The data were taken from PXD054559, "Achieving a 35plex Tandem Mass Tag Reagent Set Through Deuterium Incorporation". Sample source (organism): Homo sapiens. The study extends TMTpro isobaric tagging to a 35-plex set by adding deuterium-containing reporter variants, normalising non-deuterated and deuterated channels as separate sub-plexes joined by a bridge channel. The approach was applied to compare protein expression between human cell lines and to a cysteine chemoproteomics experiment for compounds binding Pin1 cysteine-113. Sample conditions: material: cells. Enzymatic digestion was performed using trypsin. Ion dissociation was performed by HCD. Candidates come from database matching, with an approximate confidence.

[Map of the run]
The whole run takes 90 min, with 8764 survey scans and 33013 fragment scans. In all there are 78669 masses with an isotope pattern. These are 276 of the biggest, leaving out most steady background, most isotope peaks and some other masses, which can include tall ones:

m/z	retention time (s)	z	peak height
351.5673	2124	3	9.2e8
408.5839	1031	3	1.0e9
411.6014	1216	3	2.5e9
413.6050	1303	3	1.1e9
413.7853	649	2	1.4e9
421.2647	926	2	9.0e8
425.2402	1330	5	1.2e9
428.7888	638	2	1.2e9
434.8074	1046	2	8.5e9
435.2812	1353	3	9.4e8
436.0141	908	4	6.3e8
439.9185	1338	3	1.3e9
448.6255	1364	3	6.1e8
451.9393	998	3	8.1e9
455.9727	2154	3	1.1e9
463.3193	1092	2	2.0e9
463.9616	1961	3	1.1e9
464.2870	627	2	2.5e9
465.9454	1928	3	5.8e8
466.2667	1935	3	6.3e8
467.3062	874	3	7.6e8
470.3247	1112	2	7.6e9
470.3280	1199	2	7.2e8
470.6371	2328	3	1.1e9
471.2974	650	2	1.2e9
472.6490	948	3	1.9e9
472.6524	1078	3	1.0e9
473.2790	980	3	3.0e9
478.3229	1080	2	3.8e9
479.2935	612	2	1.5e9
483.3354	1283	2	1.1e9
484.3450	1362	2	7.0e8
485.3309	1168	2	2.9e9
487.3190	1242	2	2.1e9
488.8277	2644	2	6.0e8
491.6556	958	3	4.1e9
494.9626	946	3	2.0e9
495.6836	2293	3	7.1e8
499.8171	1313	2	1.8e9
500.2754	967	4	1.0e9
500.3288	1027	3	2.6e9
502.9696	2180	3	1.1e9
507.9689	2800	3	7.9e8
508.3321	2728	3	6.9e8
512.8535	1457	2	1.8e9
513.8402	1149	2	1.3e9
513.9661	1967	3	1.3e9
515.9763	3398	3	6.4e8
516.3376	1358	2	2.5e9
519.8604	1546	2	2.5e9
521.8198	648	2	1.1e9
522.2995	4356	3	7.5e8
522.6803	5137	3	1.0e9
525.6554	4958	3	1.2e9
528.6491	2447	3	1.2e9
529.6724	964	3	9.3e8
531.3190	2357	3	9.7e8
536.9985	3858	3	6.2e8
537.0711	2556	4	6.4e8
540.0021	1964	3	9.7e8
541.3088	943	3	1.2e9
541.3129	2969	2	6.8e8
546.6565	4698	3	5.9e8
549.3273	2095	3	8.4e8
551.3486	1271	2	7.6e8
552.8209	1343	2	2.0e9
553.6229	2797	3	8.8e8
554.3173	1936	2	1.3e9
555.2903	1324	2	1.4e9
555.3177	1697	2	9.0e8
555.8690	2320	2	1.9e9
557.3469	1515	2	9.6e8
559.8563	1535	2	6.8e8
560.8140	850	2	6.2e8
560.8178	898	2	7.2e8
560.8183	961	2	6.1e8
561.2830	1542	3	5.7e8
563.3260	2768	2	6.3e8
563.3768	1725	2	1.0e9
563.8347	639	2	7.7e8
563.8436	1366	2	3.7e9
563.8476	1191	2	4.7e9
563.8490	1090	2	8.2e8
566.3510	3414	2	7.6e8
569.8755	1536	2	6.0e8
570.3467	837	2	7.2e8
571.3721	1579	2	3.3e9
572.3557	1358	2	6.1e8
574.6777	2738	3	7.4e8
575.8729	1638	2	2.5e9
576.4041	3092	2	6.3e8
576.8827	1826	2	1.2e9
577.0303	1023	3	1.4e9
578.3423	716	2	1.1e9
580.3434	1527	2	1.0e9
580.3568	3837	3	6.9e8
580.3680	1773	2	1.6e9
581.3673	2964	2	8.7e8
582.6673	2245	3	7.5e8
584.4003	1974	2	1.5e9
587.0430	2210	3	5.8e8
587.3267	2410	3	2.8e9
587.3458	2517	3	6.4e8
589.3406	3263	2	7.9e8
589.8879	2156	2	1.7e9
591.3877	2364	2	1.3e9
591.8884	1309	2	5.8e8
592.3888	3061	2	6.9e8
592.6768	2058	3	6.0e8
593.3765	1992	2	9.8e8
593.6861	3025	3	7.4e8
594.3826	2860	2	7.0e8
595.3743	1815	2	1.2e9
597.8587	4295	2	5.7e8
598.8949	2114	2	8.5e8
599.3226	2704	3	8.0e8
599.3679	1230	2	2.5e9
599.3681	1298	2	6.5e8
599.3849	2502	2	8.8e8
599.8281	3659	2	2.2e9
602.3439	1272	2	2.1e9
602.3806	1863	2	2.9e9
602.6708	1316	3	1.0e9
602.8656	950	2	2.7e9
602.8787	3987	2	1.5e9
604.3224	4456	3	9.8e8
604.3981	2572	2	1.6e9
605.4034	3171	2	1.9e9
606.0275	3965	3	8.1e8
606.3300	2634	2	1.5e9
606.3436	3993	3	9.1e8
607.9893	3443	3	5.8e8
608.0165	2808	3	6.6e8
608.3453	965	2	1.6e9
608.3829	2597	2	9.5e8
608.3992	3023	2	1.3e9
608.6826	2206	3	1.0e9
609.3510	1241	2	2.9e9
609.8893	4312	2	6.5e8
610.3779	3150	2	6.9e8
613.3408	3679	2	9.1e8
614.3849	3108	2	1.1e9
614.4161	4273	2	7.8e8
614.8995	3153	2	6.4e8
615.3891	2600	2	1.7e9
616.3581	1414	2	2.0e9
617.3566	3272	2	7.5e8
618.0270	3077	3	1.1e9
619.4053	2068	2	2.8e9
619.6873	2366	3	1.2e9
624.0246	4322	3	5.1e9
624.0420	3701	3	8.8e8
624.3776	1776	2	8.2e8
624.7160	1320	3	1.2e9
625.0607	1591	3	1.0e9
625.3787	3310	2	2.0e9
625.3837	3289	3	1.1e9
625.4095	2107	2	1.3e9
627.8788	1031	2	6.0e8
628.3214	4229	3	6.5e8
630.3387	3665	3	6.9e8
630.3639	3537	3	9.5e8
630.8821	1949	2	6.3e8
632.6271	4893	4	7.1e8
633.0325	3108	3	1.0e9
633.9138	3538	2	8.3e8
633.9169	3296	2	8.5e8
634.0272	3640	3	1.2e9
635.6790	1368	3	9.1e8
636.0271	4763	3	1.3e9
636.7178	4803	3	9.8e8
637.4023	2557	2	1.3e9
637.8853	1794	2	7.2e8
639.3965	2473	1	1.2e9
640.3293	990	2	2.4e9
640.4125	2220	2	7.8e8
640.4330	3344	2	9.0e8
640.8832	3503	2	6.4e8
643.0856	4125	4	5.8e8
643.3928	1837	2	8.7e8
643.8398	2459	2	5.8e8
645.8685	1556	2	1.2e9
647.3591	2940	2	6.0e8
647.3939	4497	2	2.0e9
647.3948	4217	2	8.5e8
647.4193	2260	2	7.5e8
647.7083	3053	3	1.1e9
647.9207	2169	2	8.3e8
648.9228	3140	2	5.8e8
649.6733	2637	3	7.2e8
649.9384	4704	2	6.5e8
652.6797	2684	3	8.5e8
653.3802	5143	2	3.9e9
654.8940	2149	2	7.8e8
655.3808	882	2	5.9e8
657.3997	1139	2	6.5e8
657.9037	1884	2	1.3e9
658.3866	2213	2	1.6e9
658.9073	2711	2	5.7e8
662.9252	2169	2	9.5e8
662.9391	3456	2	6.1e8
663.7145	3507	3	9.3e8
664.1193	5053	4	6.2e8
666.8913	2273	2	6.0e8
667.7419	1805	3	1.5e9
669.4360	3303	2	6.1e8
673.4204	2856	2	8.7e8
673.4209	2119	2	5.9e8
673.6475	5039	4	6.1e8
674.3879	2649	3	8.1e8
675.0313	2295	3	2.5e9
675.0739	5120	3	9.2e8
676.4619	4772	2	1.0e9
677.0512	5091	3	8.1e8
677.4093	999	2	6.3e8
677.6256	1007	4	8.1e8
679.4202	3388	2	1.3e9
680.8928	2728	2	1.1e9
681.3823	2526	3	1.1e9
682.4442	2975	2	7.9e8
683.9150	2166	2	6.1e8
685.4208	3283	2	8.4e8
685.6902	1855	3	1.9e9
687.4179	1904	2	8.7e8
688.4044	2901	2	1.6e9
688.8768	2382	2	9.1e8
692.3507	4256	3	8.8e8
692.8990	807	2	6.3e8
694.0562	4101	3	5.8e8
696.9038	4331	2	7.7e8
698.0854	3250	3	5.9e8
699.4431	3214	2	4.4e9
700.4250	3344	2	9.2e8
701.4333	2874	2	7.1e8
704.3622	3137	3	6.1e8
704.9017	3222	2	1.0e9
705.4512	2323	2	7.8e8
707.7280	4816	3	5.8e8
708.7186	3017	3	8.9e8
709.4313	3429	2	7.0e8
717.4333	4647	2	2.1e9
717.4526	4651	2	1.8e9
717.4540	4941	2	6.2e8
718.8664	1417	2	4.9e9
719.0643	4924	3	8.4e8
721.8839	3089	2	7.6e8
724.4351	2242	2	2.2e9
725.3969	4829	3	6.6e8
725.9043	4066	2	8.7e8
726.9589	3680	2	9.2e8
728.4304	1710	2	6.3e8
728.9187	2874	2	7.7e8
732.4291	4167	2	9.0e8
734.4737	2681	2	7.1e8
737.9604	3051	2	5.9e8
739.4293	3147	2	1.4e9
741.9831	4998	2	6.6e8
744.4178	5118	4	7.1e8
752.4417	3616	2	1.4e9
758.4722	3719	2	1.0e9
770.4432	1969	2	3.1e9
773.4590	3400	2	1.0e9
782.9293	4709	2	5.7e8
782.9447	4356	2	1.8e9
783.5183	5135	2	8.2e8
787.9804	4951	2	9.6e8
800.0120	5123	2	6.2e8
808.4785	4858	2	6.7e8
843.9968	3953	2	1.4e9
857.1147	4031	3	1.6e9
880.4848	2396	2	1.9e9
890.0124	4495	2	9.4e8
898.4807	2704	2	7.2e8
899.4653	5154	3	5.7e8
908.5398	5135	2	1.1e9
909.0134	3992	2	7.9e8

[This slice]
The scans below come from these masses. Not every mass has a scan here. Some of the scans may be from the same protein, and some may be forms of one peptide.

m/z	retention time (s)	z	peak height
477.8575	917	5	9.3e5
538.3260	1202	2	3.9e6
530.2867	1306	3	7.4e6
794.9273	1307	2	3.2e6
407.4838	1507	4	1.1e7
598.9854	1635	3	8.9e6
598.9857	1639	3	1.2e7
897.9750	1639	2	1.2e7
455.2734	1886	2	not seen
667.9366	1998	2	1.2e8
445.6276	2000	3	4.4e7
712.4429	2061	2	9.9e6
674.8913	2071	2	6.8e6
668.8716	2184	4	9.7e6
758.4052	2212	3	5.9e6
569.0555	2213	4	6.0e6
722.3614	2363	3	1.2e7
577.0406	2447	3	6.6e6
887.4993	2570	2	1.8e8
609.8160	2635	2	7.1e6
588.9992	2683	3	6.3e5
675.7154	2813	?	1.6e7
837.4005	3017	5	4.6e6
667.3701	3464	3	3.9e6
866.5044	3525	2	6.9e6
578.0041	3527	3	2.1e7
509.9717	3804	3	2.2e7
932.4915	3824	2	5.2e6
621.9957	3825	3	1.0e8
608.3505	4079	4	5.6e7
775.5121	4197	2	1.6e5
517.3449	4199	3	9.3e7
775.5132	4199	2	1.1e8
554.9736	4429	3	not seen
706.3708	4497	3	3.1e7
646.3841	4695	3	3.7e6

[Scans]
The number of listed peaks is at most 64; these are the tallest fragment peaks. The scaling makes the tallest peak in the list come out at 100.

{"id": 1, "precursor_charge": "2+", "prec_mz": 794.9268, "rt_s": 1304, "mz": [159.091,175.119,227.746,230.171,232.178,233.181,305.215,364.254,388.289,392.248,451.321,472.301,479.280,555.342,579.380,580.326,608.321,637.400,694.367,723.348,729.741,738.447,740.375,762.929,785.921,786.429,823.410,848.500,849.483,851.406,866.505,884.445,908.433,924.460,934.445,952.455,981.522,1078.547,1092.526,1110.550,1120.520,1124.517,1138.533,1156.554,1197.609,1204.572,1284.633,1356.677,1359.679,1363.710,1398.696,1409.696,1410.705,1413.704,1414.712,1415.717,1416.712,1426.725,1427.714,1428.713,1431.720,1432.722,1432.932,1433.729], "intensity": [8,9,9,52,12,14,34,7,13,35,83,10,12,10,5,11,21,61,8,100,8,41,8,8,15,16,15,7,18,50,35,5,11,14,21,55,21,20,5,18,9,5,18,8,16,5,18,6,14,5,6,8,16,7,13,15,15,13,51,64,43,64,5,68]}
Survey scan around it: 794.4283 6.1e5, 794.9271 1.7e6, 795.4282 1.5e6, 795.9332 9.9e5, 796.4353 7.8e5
Assigned peaks: 451.321 (y(1)); 637.400 (y(2)); 738.447 (y(3)); 866.505 (y(4)); 1197.609 (y(7)); 392.248 (b(1)); 479.280 (b(2)); 608.321 (b(3)); 723.348 (b(4)); 851.406 (b(5)); 952.455 (b(6)); 1138.533 (b(7)); 848.500 (y(4)-18); 849.483 (y(4)-17); 934.445 (b(6)-18); 1120.520 (b(7)-18); 364.254 (a(1)); 580.326 (a(3)); 823.410 (a(5)); 924.460 (a(6)); 785.921 (precursor-18(2+)); 159.091 (imm. W); 305.215 (intact tag); 786.429 (precursor-18(2+)+i)
Call: (tmtpro)-SSEDQTWK(tmtpro) (0.99)
From: Zinc finger CCCH domain-containing protein 7B (ZC3H7B, Q9UGR2)

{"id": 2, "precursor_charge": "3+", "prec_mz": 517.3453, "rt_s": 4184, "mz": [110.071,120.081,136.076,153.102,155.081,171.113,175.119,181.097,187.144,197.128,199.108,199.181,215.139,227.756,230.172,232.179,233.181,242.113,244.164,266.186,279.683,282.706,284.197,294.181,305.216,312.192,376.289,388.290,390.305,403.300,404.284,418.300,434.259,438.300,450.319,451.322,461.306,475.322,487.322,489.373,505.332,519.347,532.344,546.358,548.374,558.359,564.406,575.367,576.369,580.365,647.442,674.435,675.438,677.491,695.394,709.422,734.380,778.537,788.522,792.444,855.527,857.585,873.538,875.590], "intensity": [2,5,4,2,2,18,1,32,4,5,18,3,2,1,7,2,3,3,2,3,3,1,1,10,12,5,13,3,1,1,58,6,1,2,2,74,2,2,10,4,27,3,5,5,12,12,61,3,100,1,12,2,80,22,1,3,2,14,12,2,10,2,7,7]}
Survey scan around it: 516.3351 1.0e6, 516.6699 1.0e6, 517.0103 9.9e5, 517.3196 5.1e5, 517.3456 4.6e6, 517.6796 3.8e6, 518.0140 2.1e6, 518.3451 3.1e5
Assigned peaks: 451.322 (y(1)); 564.406 (y(2)); 282.706 (y(2)(2+)); 677.491 (y(3)); 778.537 (y(4)); 875.590 (y(5)); 438.300 (y(5)(2+)); 404.284 (b(1)); 505.332 (b(2)); 576.369 (b(3)); 675.438 (b(4)); 873.538 (b(6)); 857.585 (y(5)-18); 487.322 (b(2)-18); 558.359 (b(3)-18); 855.527 (b(6)-18); 376.289 (a(1)); 548.374 (a(3)); 647.442 (a(4)); 171.113 (int AV); 181.097 (int PT-18); 187.144 (int TL-28); 197.128 (int VP); 199.108 (int PT); 215.139 (int TL); 294.181 (int PTL-18); 312.192 (int PTL); 305.216 (intact tag)
Call: (tmtpro)-VTAVPTLLK(tmtpro) (0.99)
From: Thioredoxin domain-containing protein 17 (TXNDC17, Q9BRA2)

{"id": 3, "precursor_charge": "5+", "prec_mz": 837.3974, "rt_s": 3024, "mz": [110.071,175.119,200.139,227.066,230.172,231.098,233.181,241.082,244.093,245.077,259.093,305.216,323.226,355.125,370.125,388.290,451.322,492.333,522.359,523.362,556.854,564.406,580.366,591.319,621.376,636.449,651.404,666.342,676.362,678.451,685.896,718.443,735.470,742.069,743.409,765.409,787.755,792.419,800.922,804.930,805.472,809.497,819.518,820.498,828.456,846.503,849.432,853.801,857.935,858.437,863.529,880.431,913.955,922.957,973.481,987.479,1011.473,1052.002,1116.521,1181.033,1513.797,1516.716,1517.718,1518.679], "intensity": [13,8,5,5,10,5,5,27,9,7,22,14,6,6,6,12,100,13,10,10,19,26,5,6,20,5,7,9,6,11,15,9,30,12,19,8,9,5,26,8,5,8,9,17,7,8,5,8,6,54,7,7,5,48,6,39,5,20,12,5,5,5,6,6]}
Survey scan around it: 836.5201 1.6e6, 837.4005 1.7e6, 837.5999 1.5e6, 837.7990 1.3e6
Assigned peaks: 451.322 (y(1)); 564.406 (y(2)); 678.451 (y(3)); 735.470 (y(4)); 863.529 (y(5)); 492.333 (b(3)(2+)); 556.854 (b(4)(2+)); 621.376 (b(5)(2+)); 685.896 (b(6)(2+)); 743.409 (b(7)(2+)); 800.922 (b(8)(2+)); 858.437 (b(9)(2+)); 922.957 (b(10)(2+)); 987.479 (b(11)(2+)); 1052.002 (b(12)(2+)); 1116.521 (b(13)(2+)); 1181.033 (b(14)(2+)); 718.443 (y(4)-17); 846.503 (y(5)-17); 792.419 (b(8)-17(2+)); 849.432 (b(9)-18(2+)); 913.955 (b(10)-18(2+)); 227.066 (int ED-18); 231.098 (int EE-28); 241.082 (int EE-18); 244.093 (int EN); 245.077 (int ED); 259.093 (int EE); 305.216 (intact tag)
Call: (tmtpro)-K(tmtpro)FVEEEDDDEEEEEENLDDQDEQGNLK(tmtpro) selected as M+1 (0.95)
From: Transcription elongation factor SPT6 (SUPT6H, Q7KZ85)

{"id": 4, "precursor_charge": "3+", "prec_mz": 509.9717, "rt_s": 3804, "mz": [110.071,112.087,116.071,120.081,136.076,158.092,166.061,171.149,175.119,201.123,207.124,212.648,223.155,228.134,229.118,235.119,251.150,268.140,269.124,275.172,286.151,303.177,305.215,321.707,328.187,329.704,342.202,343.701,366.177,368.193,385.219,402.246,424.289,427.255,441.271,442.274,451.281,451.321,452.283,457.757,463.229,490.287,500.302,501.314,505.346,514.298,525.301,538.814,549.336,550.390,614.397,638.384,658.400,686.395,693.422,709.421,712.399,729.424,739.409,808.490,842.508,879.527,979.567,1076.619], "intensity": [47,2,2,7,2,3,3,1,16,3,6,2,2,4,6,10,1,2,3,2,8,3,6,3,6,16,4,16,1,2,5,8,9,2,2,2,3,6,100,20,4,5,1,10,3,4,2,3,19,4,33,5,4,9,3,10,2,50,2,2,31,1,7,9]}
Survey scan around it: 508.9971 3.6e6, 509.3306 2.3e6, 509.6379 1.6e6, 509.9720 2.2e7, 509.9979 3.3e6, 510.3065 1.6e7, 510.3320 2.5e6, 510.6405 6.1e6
Assigned peaks: 175.119 (y(1)); 303.177 (y(2)); 402.246 (y(3)); 501.314 (y(4)); 614.397 (y(5)); 729.424 (y(6)); 842.508 (y(7)); 979.567 (y(8)); 490.287 (y(8)(2+)); 1076.619 (y(9)); 538.814 (y(9)(2+)); 452.283 (b(1)); 549.336 (b(2)); 686.395 (b(3)); 343.701 (b(3)(2+)); 457.757 (b(5)(2+)); 514.298 (b(6)(2+)); 158.092 (y(1)-17); 286.151 (y(2)-17); 385.219 (y(3)-17); 712.399 (y(6)-17); 424.289 (a(1)); 658.400 (a(3)); 201.123 (int ID-28); 207.124 (int PH-28); 223.155 (int HI-28); 228.134 (int VQ); 229.118 (int ID); 235.119 (int PH); 251.150 (int HI); 328.187 (int DLV); 342.202 (int IDL); 366.177 (int HID); 427.255 (int DLVV); 441.271 (int IDLV); 463.229 (int PHID); 110.071 (imm. H); 112.087 (imm. R-17); 120.081 (imm. F); 305.215 (intact tag)
Call: (tmtpro)-FPHIDLVVQR (0.99)
From: Protein Niban 1 (NIBAN1, Q9BZQ8)

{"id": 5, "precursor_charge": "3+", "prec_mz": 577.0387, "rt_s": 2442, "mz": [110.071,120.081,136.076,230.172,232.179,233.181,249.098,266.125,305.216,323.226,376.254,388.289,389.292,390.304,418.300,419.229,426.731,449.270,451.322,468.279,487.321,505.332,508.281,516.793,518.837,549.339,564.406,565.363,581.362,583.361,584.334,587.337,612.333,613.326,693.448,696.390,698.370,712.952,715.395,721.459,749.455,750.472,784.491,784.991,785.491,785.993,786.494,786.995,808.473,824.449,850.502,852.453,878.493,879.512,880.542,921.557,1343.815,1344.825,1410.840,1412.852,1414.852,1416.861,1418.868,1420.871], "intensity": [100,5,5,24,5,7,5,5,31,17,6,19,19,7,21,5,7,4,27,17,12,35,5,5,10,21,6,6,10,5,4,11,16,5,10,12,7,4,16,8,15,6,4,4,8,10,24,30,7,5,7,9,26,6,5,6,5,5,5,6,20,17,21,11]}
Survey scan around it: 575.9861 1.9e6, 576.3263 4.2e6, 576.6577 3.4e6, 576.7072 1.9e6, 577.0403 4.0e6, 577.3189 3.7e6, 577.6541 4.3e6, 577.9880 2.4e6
Assigned peaks: 451.322 (y(1)); 564.406 (y(2)); 693.448 (y(3)); 808.473 (y(4)); 921.557 (y(5)); 376.254 (b(1)); 518.837 (b(4)(2+)); 583.361 (b(5)(2+)); 305.216 (intact tag)
Call: (tmtpro)-AK(tmtpro)LDELK(tmtpro) (0.75); alternatively (tmtpro)-AK(tmtpro)IDEIK(tmtpro) (0.15)
These differ only by I and L, which have the same mass.
From: Protein Spindly (SPDL1, Q96EA4) (or a close relative)

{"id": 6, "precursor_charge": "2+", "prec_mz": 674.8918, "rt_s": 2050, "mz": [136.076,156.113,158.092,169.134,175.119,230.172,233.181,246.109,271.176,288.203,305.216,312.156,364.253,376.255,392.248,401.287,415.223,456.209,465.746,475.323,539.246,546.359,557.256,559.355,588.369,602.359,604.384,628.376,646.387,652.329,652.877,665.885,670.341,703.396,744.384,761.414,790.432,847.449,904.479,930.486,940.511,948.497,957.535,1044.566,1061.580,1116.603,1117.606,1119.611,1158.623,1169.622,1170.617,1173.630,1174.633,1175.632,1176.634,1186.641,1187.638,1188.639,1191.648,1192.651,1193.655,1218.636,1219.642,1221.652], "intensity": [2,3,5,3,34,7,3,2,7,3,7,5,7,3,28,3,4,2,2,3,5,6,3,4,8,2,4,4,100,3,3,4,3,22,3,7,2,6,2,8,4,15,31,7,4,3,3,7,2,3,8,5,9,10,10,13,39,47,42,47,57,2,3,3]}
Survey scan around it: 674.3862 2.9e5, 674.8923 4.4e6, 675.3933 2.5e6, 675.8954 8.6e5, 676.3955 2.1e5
Assigned peaks: 175.119 (y(1)); 288.203 (y(2)); 401.287 (y(3)); 559.355 (y(5)); 646.387 (y(6)); 761.414 (y(7)); 957.535 (y(9)); 392.248 (b(1)); 588.369 (b(3)); 703.396 (b(4)); 790.432 (b(5)); 847.449 (b(6)); 948.497 (b(7)); 1061.580 (b(8)); 158.092 (y(1)-17); 271.176 (y(2)-17); 628.376 (y(6)-18); 744.384 (y(7)-17); 940.511 (y(9)-17); 930.486 (b(7)-18); 364.253 (a(1)); 665.885 (precursor-18(2+)); 246.109 (int SGT); 312.156 (int PVD); 456.209 (int PVDSG); 557.256 (int PVDSGT); 305.216 (intact tag)
Call: (tmtpro)-SPVDSGTILR (0.99)
From: Centromere protein F (CENPF, P49454)

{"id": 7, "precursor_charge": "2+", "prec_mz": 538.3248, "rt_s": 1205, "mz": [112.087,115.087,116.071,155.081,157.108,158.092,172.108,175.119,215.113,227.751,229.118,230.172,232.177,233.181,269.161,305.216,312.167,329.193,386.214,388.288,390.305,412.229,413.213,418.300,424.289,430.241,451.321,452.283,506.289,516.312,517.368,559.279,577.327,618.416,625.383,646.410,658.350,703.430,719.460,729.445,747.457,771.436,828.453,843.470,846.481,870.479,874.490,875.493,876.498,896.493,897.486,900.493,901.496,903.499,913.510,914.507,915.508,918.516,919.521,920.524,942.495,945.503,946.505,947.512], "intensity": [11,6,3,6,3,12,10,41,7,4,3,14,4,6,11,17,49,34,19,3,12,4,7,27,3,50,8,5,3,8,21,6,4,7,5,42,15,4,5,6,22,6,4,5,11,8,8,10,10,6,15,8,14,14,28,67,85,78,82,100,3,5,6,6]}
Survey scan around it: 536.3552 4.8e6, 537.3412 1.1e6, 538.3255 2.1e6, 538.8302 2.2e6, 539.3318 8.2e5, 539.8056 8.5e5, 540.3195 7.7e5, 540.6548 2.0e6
Assigned peaks: 175.119 (y(1)); 329.193 (y(3)); 430.241 (y(4)); 559.279 (y(5)); 658.350 (y(6)); 418.300 (b(1)); 517.368 (b(2)); 646.410 (b(3)); 747.457 (b(4)); 157.108 (y(1)-18); 158.092 (y(1)-17); 215.113 (y(2)-17); 312.167 (y(3)-17); 412.229 (y(4)-18); 413.213 (y(4)-17); 729.445 (b(4)-18); 390.305 (a(1)); 618.416 (a(3)); 719.460 (a(4)); 112.087 (imm. R-17); 305.216 (intact tag)
Call: (tmtpro)-LVETPGR (0.98)
From: Transcription factor SOX-12 (SOX12, O15370)

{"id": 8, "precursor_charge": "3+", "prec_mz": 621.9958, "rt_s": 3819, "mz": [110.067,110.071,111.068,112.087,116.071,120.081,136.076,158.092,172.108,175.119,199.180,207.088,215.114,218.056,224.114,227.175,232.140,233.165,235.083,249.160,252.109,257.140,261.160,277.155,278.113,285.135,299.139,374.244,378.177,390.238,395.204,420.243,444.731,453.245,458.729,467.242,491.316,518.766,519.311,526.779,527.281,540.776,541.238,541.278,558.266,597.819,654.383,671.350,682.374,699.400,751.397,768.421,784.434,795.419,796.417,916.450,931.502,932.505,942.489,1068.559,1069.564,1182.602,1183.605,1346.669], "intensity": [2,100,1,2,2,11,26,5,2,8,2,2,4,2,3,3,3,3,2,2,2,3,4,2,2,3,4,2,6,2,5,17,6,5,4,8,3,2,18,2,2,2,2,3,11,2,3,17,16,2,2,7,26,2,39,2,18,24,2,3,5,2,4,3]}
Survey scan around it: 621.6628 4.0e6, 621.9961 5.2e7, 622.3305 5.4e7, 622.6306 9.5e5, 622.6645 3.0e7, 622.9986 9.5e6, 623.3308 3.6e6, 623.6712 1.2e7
Assigned peaks: 175.119 (y(1)); 232.140 (y(2)); 395.204 (y(3)); 558.266 (y(4)); 671.350 (y(5)); 784.434 (y(6)); 931.502 (y(7)); 1068.559 (y(8)); 1182.602 (y(9)); 420.243 (b(1)); 519.311 (b(2)); 682.374 (b(3)); 796.417 (b(4)); 467.242 (b(5)(2+)); 540.776 (b(6)(2+)); 158.092 (y(1)-17); 215.114 (y(2)-17); 378.177 (y(3)-17); 541.238 (y(4)-17); 916.450 (b(5)-17); 458.729 (b(5)-17(2+)); 491.316 (a(2)); 654.383 (a(3)); 768.421 (a(4)); 199.180 (int LL-28); 224.114 (int NH-28); 227.175 (int LL); 233.165 (int FL-28); 249.160 (int LY-28); 252.109 (int NH); 257.140 (int HF-28); 261.160 (int FL); 277.155 (int LY); 278.113 (int YN); 285.135 (int HF); 374.244 (int FLL); 390.238 (int LLY); 110.071 (imm. H); 112.087 (imm. R-17); 120.081 (imm. F); 136.076 (imm. Y); 541.278 (b(6)(2+)+i)
Call: (tmtpro)-DVYNHFLLYYGR (0.99)
From: Transcription elongation factor SPT6 (SUPT6H, Q7KZ85)

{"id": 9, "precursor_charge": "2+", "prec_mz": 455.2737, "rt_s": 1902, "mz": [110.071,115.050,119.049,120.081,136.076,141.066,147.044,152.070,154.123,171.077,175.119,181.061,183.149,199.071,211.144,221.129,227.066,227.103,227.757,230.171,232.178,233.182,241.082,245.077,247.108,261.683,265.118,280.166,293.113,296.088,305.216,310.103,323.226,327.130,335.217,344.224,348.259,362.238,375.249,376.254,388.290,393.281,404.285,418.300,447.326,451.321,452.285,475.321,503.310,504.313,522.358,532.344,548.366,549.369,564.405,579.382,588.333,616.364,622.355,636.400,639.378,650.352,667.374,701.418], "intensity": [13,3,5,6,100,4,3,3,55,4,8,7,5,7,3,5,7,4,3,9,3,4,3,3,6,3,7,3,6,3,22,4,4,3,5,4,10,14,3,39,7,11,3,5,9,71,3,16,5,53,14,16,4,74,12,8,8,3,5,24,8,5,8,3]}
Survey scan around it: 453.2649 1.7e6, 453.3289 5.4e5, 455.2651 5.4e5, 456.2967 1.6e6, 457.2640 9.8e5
Assigned peaks: none
Call: none found

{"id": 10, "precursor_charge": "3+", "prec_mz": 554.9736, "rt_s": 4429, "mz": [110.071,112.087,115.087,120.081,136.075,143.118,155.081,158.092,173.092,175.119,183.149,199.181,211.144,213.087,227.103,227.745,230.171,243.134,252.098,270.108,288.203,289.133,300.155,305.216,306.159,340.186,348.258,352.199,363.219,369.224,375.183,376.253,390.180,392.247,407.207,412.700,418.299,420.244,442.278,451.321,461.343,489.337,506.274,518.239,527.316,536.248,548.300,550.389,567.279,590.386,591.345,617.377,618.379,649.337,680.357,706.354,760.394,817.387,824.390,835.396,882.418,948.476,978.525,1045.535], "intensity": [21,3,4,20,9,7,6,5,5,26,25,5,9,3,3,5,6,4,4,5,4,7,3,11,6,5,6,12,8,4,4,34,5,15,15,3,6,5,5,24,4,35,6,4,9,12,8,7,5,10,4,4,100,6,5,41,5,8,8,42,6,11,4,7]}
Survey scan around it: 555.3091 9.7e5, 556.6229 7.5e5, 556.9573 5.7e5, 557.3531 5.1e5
Assigned peaks: 175.119 (y(1)); 306.159 (y(2)); 407.207 (y(3)); 536.248 (y(4)); 649.337 (y(5)); 706.354 (y(6)); 835.396 (y(7)); 948.476 (y(8)); 1045.535 (y(9)); 376.253 (b(1)); 489.337 (b(2)); 618.379 (b(3)); 158.092 (y(1)-17); 289.133 (y(2)-17); 390.180 (y(3)-17); 518.239 (y(4)-18); 817.387 (y(7)-18); 348.258 (a(1)); 461.343 (a(2)); 590.386 (a(3)); 183.149 (int PL-28); 211.144 (int PL); 227.103 (int EP); 243.134 (int LE); 300.155 (int LEG); 340.186 (int LEP); 112.087 (imm. R-17); 305.216 (intact tag)
Call: (tmtpro)-ALEPLEGLETMR (0.99)
From: DNA-3-methyladenine glycosylase (MPG, P29372)

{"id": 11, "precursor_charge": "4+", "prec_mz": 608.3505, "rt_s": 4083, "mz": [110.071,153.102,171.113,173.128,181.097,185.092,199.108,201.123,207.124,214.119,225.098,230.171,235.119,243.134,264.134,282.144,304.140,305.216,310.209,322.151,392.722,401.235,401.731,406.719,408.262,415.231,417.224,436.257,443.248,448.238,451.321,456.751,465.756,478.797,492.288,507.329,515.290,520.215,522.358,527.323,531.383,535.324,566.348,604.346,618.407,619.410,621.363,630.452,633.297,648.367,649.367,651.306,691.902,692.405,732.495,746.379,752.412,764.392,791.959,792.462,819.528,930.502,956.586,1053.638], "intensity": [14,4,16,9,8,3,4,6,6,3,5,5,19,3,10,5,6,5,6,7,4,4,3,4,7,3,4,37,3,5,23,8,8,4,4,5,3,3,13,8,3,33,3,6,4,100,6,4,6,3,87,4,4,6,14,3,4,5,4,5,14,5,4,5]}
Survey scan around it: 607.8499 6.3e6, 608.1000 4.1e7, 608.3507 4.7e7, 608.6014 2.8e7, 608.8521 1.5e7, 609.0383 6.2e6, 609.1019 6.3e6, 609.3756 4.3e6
Assigned peaks: 451.321 (y(1)); 522.358 (y(2)); 619.410 (y(3)); 310.209 (y(3)(2+)); 732.495 (y(4)); 819.528 (y(5)); 956.586 (y(6)); 478.797 (y(6)(2+)); 1053.638 (y(7)); 527.323 (y(7)(2+)); 691.902 (y(10)(2+)); 791.959 (y(12)(2+)); 436.257 (b(1)); 535.324 (b(2)); 649.367 (b(3)); 930.502 (b(6)-18); 408.262 (a(1)); 507.329 (a(2)); 171.113 (int PT-28); 173.128 (int TV-28); 181.097 (int PT-18); 185.092 (int SP); 199.108 (int PT); 201.123 (int TV); 207.124 (int PH-28); 214.119 (int VN); 225.098 (int HS); 235.119 (int PH); 243.134 (int LE); 304.140 (int SPH-18); 322.151 (int SPH); 443.248 (int TVLE); 110.071 (imm. H); 305.216 (intact tag); 692.405 (y(10)(2+)+i); 792.462 (y(12)(2+)+i)
Call: (tmtpro)-MVNPTTVLESPHSLPAK(tmtpro) selected as M+1 (0.99)
From: E3 ubiquitin-protein ligase HUWE1 (HUWE1, Q7Z6Z7)

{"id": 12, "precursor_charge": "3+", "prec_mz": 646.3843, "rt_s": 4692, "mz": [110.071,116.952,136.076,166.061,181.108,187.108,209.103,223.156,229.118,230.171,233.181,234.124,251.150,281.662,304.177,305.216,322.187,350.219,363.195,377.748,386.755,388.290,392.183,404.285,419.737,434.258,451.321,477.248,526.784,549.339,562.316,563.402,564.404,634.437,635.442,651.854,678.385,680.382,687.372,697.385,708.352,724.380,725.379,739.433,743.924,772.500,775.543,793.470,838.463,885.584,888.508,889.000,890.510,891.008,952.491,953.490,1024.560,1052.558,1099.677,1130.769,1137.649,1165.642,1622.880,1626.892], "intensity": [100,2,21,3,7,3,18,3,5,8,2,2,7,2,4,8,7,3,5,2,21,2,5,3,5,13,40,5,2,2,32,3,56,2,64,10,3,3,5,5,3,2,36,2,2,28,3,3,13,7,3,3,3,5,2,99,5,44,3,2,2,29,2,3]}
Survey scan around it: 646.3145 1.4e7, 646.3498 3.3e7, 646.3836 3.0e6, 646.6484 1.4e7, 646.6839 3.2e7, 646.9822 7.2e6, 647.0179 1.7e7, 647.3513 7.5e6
Assigned peaks: 451.321 (y(1)); 564.404 (y(2)); 635.442 (y(3)); 772.500 (y(4)); 386.755 (y(4)(2+)); 885.584 (y(5)); 1099.677 (y(7)); 434.258 (b(1)); 562.316 (b(2)); 725.379 (b(3)); 838.463 (b(4)); 953.490 (b(5)); 1052.558 (b(6)); 1165.642 (b(7)); 651.854 (b(8)(2+)); 687.372 (b(9)(2+)); 708.352 (b(3)-17); 697.385 (a(3)); 1024.560 (a(6)); 1137.649 (a(7)); 181.108 (int HA-28); 209.103 (int HA); 223.156 (int LH-28); 229.118 (int LD); 251.150 (int LH); 322.187 (int LHA); 350.219 (int VLH); 392.183 (int YLD); 110.071 (imm. H); 136.076 (imm. Y); 305.216 (intact tag)
Call: (tmtpro)-EQYLDVLHALK(tmtpro) (0.99)
From: TBC1 domain family member 7 (TBC1D7, Q9P0N9)

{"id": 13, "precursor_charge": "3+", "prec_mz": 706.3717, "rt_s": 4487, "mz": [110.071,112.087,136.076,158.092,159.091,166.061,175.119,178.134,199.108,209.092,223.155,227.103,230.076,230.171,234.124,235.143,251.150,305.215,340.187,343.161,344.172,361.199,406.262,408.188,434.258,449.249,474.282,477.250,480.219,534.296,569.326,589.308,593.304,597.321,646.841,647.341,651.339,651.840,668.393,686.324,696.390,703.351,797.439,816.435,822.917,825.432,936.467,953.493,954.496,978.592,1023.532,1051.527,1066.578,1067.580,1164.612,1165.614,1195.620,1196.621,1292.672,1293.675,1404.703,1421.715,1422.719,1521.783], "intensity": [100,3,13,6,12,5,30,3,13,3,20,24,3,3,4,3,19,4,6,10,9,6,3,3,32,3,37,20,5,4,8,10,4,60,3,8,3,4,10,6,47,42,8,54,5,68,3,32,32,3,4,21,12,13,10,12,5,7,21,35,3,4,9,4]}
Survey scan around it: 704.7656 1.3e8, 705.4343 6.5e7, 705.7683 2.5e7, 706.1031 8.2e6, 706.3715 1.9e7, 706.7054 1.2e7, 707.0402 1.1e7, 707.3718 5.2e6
Assigned peaks: 175.119 (y(1)); 361.199 (y(2)); 474.282 (y(3)); 589.308 (y(4)); 703.351 (y(5)); 816.435 (y(6)); 953.493 (y(7)); 477.250 (y(7)(2+)); 1066.578 (y(8)); 1195.620 (y(9)); 1292.672 (y(10)); 646.841 (y(10)(2+)); 1421.715 (y(11)); 434.258 (b(1)); 597.321 (b(2)); 696.390 (b(3)); 825.432 (b(4)); 1051.527 (b(6)); 1164.612 (b(7)); 651.339 (b(8)(2+)); 158.092 (y(1)-17); 344.172 (y(2)-17); 686.324 (y(5)-17); 936.467 (y(7)-17); 406.262 (a(1)); 569.326 (a(2)); 668.393 (a(3)); 797.439 (a(4)); 1023.532 (a(6)); 199.108 (int EP-28); 209.092 (int EP-18); 223.155 (int LH-28); 227.103 (int EP); 230.076 (int ND); 251.150 (int LH); 340.187 (int PEL); 343.161 (int IND); 480.219 (int HIND); 110.071 (imm. H); 112.087 (imm. R-17); 136.076 (imm. Y); 159.091 (imm. W); 305.215 (intact tag); 651.840 (b(8)(2+)+i); 954.496 (y(7)+i); 1067.580 (y(8)+i); 1165.614 (b(7)+i); 1196.621 (y(9)+i)
Call: (tmtpro)-EYVEPELHINDLWR (0.99)
From: Transcription elongation factor SPT6 (SUPT6H, Q7KZ85)

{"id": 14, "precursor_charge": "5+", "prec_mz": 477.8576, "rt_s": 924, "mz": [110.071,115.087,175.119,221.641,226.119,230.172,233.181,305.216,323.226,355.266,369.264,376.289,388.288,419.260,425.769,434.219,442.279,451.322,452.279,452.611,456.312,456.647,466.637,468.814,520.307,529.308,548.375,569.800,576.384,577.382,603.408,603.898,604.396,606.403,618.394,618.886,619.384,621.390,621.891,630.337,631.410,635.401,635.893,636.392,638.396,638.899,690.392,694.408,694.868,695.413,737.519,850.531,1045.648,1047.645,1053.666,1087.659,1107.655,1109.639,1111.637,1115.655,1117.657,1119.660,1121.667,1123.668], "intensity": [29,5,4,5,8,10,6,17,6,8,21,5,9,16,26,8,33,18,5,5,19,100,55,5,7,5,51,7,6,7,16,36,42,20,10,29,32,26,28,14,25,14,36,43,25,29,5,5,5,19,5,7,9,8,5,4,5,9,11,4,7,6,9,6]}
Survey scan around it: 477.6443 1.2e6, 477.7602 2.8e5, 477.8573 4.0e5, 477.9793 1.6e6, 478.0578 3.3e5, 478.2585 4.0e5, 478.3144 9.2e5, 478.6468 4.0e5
Assigned peaks: 175.119 (y(1)); 434.219 (y(3)); 630.337 (y(5)); 442.279 (b(1)); 221.641 (b(1)(2+)); 569.800 (b(9)(2+)); 694.868 (b(11)(2+)); 110.071 (imm. H); 305.216 (intact tag)
Call: (tmtpro)-HASGGSTVHIHPQAAPVVC(cam)R (0.90)
From: E3 ubiquitin-protein ligase HUWE1 (HUWE1, Q7Z6Z7)

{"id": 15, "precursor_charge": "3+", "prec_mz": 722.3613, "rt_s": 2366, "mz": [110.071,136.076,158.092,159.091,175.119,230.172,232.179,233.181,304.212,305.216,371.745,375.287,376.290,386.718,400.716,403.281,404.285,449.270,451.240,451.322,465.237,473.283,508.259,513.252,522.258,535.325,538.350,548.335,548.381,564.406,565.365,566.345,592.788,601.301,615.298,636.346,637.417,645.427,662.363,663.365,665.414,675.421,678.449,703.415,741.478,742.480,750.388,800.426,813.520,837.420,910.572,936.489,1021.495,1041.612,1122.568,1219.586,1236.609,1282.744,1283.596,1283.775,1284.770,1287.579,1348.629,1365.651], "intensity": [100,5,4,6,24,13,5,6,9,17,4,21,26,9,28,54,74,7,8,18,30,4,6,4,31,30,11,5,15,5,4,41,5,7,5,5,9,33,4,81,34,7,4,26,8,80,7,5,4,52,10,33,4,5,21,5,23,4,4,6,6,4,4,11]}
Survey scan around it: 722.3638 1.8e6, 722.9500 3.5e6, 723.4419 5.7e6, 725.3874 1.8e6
Assigned peaks: 175.119 (y(1)); 473.283 (y(4)); 636.346 (y(5)); 750.388 (y(6)); 837.420 (y(7)); 936.489 (y(8)); 1122.568 (y(9)); 1236.609 (y(10)); 1365.651 (y(11)); 449.270 (b(2)); 548.335 (b(3)); 663.365 (b(4)); 800.426 (b(5)); 400.716 (b(5)(2+)); 465.237 (b(6)(2+)); 522.258 (b(7)(2+)); 615.298 (b(8)(2+)); 158.092 (y(1)-17); 1219.586 (y(10)-17); 1348.629 (y(11)-17); 513.252 (b(7)-18(2+)); 110.071 (imm. H); 136.076 (imm. Y); 159.091 (imm. W); 305.216 (intact tag)
Call: (tmtpro)-GSVDHENWVSNYNALR (0.99)
From: Soluble calcium-activated nucleotidase 1 (CANT1, Q8WVQ1)

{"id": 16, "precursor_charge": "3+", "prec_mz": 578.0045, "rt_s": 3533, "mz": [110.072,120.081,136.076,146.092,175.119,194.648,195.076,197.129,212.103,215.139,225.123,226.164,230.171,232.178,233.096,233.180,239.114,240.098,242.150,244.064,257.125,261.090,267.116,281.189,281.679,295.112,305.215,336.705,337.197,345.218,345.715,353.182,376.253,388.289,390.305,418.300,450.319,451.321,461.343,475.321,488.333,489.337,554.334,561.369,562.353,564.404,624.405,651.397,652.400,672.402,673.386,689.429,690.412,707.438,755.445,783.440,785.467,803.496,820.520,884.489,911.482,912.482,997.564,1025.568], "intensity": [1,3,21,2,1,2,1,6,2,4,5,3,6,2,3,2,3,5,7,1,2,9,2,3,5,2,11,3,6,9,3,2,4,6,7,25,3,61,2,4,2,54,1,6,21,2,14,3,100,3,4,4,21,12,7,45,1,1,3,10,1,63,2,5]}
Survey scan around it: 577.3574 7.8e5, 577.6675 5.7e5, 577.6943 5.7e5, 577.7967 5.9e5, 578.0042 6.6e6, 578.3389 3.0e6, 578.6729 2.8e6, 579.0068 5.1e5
Assigned peaks: 451.321 (y(1)); 226.164 (y(1)(2+)); 707.438 (y(3)); 820.520 (y(4)); 418.300 (b(1)); 489.337 (b(2)); 652.400 (b(3)); 783.440 (b(4)); 912.482 (b(5)); 1025.568 (b(6)); 561.369 (y(2)-18); 562.353 (y(2)-17); 281.679 (y(2)-17(2+)); 689.429 (y(3)-18); 690.412 (y(3)-17); 803.496 (y(4)-17); 390.305 (a(1)); 461.343 (a(2)); 624.405 (a(3)); 755.445 (a(4)); 884.489 (a(5)); 233.096 (int ME-28); 242.150 (int LQ); 257.125 (int QQ); 261.090 (int ME); 267.116 (int YM-28); 295.112 (int YM); 136.076 (imm. Y); 305.215 (intact tag)
Call: (tmtpro)-LAYMELQQK(tmtpro) (0.99)
From: Centromere protein F (CENPF, P49454)

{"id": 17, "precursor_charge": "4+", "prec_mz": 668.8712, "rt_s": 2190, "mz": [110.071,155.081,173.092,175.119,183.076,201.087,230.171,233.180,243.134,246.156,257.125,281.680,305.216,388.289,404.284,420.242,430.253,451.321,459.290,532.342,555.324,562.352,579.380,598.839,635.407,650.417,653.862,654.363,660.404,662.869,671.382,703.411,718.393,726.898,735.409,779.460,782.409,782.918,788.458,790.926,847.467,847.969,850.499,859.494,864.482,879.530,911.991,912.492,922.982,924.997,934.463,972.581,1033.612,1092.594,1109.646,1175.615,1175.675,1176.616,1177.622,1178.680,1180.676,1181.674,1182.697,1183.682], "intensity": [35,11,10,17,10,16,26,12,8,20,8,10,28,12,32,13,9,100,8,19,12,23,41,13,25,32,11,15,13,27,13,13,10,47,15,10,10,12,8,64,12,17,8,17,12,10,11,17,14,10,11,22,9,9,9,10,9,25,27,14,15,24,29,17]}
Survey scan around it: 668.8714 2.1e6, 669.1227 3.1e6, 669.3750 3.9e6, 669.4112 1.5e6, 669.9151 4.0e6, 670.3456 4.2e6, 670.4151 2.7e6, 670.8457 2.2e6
Assigned peaks: 451.321 (y(1)); 579.380 (y(2)); 650.417 (y(3)); 779.460 (y(4)); 850.499 (y(5)); 404.284 (b(1)); 532.342 (b(2)); 660.404 (b(3)); 788.458 (b(4)); 859.494 (b(5)); 972.581 (b(6)); 1109.646 (b(7)); 555.324 (b(7)(2+)); 598.839 (b(8)(2+)); 662.869 (b(9)(2+)); 726.898 (b(10)(2+)); 790.926 (b(11)(2+)); 847.467 (b(12)(2+)); 911.991 (b(13)(2+)); 562.352 (y(2)-17); 281.680 (y(2)-17(2+)); 653.862 (b(9)-18(2+)); 654.363 (b(9)-17(2+)); 718.393 (b(10)-17(2+)); 173.092 (int EA-28); 183.076 (int EA-18); 201.087 (int EA); 243.134 (int LE); 257.125 (int QQ); 110.071 (imm. H); 305.216 (intact tag); 847.969 (b(12)(2+)+i); 912.492 (b(13)(2+)+i)
Call: (tmtpro)-VQQQALHSQQQLEAEAQK(tmtpro) (0.99)
From: Pericentrin (PCNT, O95613)

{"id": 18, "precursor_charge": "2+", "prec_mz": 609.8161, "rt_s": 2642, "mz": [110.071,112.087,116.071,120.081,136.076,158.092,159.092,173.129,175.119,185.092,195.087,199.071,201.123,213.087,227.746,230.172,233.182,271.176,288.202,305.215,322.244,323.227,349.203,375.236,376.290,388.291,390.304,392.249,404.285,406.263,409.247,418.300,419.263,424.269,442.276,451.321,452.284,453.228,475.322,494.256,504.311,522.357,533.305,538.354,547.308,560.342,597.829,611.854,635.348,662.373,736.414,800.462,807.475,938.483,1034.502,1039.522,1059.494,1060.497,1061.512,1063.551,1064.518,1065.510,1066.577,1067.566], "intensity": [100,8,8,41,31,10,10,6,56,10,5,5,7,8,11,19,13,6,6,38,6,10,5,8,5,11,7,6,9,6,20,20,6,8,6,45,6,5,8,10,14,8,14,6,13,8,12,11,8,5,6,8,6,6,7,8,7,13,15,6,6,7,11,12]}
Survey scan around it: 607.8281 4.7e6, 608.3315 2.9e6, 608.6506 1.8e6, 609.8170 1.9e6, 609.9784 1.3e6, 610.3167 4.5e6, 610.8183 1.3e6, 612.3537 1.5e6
Assigned peaks: none
Call: unidentified

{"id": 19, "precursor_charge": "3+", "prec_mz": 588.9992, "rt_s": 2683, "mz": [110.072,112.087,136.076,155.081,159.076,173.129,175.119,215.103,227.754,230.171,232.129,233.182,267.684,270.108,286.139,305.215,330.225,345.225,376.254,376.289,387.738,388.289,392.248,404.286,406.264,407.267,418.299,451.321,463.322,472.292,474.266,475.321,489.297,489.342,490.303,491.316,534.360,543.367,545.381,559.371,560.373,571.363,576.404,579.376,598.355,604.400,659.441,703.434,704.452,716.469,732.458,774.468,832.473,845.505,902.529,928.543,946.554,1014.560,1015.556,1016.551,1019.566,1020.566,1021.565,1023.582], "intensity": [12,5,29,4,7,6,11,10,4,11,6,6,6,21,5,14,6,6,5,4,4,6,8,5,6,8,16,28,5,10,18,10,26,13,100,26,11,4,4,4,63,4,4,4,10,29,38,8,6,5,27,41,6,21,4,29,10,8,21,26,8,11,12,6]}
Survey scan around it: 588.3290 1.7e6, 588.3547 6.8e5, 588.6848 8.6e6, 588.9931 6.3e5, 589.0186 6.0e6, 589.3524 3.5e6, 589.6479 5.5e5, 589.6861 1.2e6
Assigned peaks: 451.321 (y(1)); 598.355 (y(2)); 392.248 (b(1)); 491.316 (b(2)); 604.400 (b(3)); 732.458 (b(4)); 534.360 (y(2)-64); 463.322 (a(2)); 576.404 (a(3)); 136.076 (imm. Y); 305.215 (intact tag)
Call: (tmtpro)-SVLQYNSAM(ox)K(tmtpro) (0.99)
From: Phosphatidylinositol 4-kinase alpha (PI4KA, P42356)

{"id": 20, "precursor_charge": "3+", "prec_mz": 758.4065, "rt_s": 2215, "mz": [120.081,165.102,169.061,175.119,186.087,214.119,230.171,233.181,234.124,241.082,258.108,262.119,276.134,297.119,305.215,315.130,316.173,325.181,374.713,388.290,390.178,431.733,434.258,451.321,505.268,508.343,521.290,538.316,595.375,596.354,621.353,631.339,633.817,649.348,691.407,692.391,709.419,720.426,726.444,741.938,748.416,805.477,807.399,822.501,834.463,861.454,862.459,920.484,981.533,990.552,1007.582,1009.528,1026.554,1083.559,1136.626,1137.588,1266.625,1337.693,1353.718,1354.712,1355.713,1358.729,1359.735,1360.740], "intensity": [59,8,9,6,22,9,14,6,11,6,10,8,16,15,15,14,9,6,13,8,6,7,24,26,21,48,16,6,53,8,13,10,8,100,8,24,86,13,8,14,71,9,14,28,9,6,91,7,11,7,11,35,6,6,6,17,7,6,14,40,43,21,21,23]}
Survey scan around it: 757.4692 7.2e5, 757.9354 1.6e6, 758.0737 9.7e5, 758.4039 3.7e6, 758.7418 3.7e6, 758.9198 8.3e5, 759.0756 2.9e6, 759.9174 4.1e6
Assigned peaks: 451.321 (y(1)); 508.343 (y(2)); 595.375 (y(3)); 709.419 (y(4)); 822.501 (y(5)); 1007.582 (y(7)); 1136.626 (y(8)); 920.484 (y(14)(2+)); 434.258 (b(1)); 521.290 (b(2)); 649.348 (b(3)); 748.416 (b(4)); 862.459 (b(5)); 1009.528 (b(6)); 1137.588 (b(7)); 1266.625 (b(8)); 691.407 (y(4)-18); 692.391 (y(4)-17); 805.477 (y(5)-17); 990.552 (y(7)-17); 631.339 (b(3)-18); 621.353 (a(3)); 720.426 (a(4)); 834.463 (a(5)); 981.533 (a(6)); 186.087 (int GQ); 214.119 (int VN); 234.124 (int NF-28); 258.108 (int QE); 262.119 (int NF); 276.134 (int FQ); 297.119 (int QEG-18); 315.130 (int QEG); 390.178 (int NFQ); 120.081 (imm. F); 305.215 (intact tag)
Call: (tmtpro)-ESQVNFQEGQLNSGK(tmtpro) (0.99)
From: Centromere protein F (CENPF, P49454)

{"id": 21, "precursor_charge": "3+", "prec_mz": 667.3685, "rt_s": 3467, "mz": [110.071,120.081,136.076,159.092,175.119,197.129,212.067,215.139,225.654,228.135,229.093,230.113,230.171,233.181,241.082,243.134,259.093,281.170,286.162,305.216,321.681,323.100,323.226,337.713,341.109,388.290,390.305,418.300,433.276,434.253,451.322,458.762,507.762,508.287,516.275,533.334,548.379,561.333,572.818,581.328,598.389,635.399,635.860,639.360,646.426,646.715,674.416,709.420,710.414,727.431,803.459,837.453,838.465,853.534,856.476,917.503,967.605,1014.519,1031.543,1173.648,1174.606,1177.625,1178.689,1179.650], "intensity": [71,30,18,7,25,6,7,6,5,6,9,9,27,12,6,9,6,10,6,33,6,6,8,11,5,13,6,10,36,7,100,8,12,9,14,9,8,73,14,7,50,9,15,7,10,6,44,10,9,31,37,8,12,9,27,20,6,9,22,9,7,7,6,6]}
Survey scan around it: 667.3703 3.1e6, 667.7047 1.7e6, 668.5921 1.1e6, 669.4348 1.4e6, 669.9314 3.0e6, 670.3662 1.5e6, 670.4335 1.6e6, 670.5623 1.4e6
Assigned peaks: 451.322 (y(1)); 598.389 (y(2)); 727.431 (y(3)); 856.476 (y(4)); 433.276 (b(1)); 561.333 (b(2)); 674.416 (b(3)); 803.459 (b(4)); 917.503 (b(5)); 1031.543 (b(6)); 709.420 (y(3)-18); 838.465 (y(4)-18); 1014.519 (b(6)-17); 533.334 (a(2)); 646.426 (a(3)); 215.139 (int LE-28); 228.135 (int NL); 229.093 (int NN); 241.082 (int EE-18); 243.134 (int LE); 259.093 (int EE); 120.081 (imm. F); 305.216 (intact tag)
Call: (tmtpro)-QQLENNLEEFK(tmtpro) (0.99)
From: Centromere protein F (CENPF, P49454)

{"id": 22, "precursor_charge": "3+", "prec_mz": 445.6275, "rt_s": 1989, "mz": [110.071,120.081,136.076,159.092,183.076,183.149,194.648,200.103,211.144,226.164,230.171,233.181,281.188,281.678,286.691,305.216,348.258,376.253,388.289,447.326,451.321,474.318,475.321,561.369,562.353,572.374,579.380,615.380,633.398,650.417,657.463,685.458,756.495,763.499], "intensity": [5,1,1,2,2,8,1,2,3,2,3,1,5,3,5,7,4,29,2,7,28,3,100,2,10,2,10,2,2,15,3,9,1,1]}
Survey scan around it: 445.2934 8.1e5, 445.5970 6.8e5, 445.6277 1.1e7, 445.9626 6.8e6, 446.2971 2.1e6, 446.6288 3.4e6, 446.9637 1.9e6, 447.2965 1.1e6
Assigned peaks: 451.321 (y(1)); 226.164 (y(1)(2+)); 579.380 (y(2)); 650.417 (y(3)); 763.499 (y(4)); 376.253 (b(1)); 475.321 (b(2)); 572.374 (b(3)); 685.458 (b(4)); 756.495 (b(5)); 561.369 (y(2)-18); 562.353 (y(2)-17); 281.678 (y(2)-17(2+)); 348.258 (a(1)); 447.326 (a(2)); 657.463 (a(4)); 183.149 (int PI-28); 200.103 (int AQ); 211.144 (int PI); 305.216 (intact tag)
Call: (tmtpro)-AVPIAQK(tmtpro) (0.99)
From: Diablo IAP-binding mitochondrial protein (DIABLO, Q9NR28)

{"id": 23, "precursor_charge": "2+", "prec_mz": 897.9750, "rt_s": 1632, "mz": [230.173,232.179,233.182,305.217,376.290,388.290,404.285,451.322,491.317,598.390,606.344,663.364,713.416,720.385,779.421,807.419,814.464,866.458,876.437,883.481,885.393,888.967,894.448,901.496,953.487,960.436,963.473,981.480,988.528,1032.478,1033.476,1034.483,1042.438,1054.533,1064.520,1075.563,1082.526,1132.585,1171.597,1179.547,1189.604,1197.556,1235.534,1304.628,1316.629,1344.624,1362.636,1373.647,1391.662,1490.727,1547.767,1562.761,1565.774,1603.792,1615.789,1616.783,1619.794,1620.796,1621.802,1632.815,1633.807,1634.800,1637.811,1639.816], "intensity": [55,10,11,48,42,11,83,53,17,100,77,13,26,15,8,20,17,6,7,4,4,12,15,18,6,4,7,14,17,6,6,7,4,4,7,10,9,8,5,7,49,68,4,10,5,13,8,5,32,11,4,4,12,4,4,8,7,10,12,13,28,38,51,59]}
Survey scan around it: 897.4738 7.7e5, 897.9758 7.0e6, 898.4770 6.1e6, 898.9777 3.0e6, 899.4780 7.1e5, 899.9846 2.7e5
Assigned peaks: 451.322 (y(1)); 598.390 (y(2)); 713.416 (y(3)); 814.464 (y(4)); 901.496 (y(5)); 988.528 (y(6)); 1075.563 (y(7)); 1132.585 (y(8)); 1189.604 (y(9)); 1304.628 (y(10)); 1391.662 (y(11)); 404.285 (b(1)); 491.317 (b(2)); 606.344 (b(3)); 663.364 (b(4)); 720.385 (b(5)); 807.419 (b(6)); 894.448 (b(7)); 981.480 (b(8)); 1082.526 (b(9)); 1197.556 (b(10)); 1344.624 (b(11)); 883.481 (y(5)-18); 1171.597 (y(9)-18); 1373.647 (y(11)-18); 876.437 (b(7)-18); 963.473 (b(8)-18); 1064.520 (b(9)-18); 1179.547 (b(10)-18); 376.290 (a(1)); 779.421 (a(6)); 866.458 (a(7)); 953.487 (a(8)); 1054.533 (a(9)); 1316.629 (a(11)); 888.967 (precursor-18(2+)); 305.217 (intact tag)
Call: (tmtpro)-VSDGGSSSTDFK(tmtpro) (0.99)
From: E3 ubiquitin-protein ligase HUWE1 (HUWE1, Q7Z6Z7)

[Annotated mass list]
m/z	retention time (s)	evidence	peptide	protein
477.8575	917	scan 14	(tmtpro)-HASGGSTVHIHPQAAPVVC(cam)R	HUWE1
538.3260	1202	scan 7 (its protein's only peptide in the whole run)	(tmtpro)-LVETPGR	SOX12 (rests on one peptide)
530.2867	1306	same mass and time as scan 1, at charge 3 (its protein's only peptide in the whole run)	(tmtpro)-SSEDQTWK(tmtpro)	ZC3H7B (rests on one peptide)
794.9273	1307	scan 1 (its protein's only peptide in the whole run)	(tmtpro)-SSEDQTWK(tmtpro)	ZC3H7B (rests on one peptide)
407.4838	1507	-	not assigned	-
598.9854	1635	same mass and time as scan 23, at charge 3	(tmtpro)-VSDGGSSSTDFK(tmtpro)	HUWE1
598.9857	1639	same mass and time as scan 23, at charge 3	(tmtpro)-VSDGGSSSTDFK(tmtpro)	HUWE1
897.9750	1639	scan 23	(tmtpro)-VSDGGSSSTDFK(tmtpro)	HUWE1
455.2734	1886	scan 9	not assigned	-
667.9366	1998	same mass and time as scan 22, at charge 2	(tmtpro)-AVPIAQK(tmtpro)	DIABLO
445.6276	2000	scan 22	(tmtpro)-AVPIAQK(tmtpro)	DIABLO
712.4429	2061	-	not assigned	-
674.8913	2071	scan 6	(tmtpro)-SPVDSGTILR	CENPF
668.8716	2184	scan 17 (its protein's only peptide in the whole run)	(tmtpro)-VQQQALHSQQQLEAEAQK(tmtpro)	PCNT (rests on one peptide)
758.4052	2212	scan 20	(tmtpro)-ESQVNFQEGQLNSGK(tmtpro)	CENPF
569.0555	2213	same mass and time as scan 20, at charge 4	(tmtpro)-ESQVNFQEGQLNSGK(tmtpro)	CENPF
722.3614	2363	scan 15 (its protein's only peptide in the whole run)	(tmtpro)-GSVDHENWVSNYNALR	CANT1 (rests on one peptide)
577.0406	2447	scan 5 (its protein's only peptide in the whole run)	(tmtpro)-AK(tmtpro)LDELK(tmtpro) (I or L uncertain)	SPDL1 (or a close relative) (rests on one peptide)
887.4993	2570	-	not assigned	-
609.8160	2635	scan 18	not assigned	-
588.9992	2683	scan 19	(tmtpro)-SVLQYNSAM(ox)K(tmtpro)	PI4KA
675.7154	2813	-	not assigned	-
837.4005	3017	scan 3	(tmtpro)-K(tmtpro)FVEEEDDDEEEEEENLDDQDEQGNLK(tmtpro) selected as M+1	SUPT6H
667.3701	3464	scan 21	(tmtpro)-QQLENNLEEFK(tmtpro)	CENPF
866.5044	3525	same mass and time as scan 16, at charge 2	(tmtpro)-LAYMELQQK(tmtpro)	CENPF
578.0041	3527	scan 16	(tmtpro)-LAYMELQQK(tmtpro)	CENPF
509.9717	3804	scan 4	(tmtpro)-FPHIDLVVQR	NIBAN1
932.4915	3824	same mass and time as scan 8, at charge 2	(tmtpro)-DVYNHFLLYYGR	SUPT6H
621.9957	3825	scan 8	(tmtpro)-DVYNHFLLYYGR	SUPT6H
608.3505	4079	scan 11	(tmtpro)-MVNPTTVLESPHSLPAK(tmtpro) selected as M+1	HUWE1
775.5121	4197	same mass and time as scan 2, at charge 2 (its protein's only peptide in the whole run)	(tmtpro)-VTAVPTLLK(tmtpro)	TXNDC17 (rests on one peptide)
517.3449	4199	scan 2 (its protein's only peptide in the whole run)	(tmtpro)-VTAVPTLLK(tmtpro)	TXNDC17 (rests on one peptide)
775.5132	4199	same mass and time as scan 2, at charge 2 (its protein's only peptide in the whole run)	(tmtpro)-VTAVPTLLK(tmtpro)	TXNDC17 (rests on one peptide)
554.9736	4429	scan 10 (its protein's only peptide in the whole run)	(tmtpro)-ALEPLEGLETMR	MPG (rests on one peptide)
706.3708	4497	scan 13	(tmtpro)-EYVEPELHINDLWR	SUPT6H
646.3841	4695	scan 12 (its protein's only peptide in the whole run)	(tmtpro)-EQYLDVLHALK(tmtpro)	TBC1D7 (rests on one peptide)

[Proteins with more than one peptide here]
- Scans 3, 8 and 13: 3 peptides of Transcription elongation factor SPT6 (SUPT6H, Q7KZ85). These scans cover residues 29-55, 382-395 and 462-473 of its 1726 residues.
- Scans 6, 16, 20 and 21: 4 peptides of Centromere protein F (CENPF, P49454). These scans cover residues 94-108, 447-457, 698-706 and 3054-3063 of its 3114 residues.
- Scans 11, 14 and 23: 3 peptides of E3 ubiquitin-protein ligase HUWE1 (HUWE1, Q7Z6Z7). These scans cover residues 1209-1225, 3315-3334 and 3559-3570 of its 4374 residues.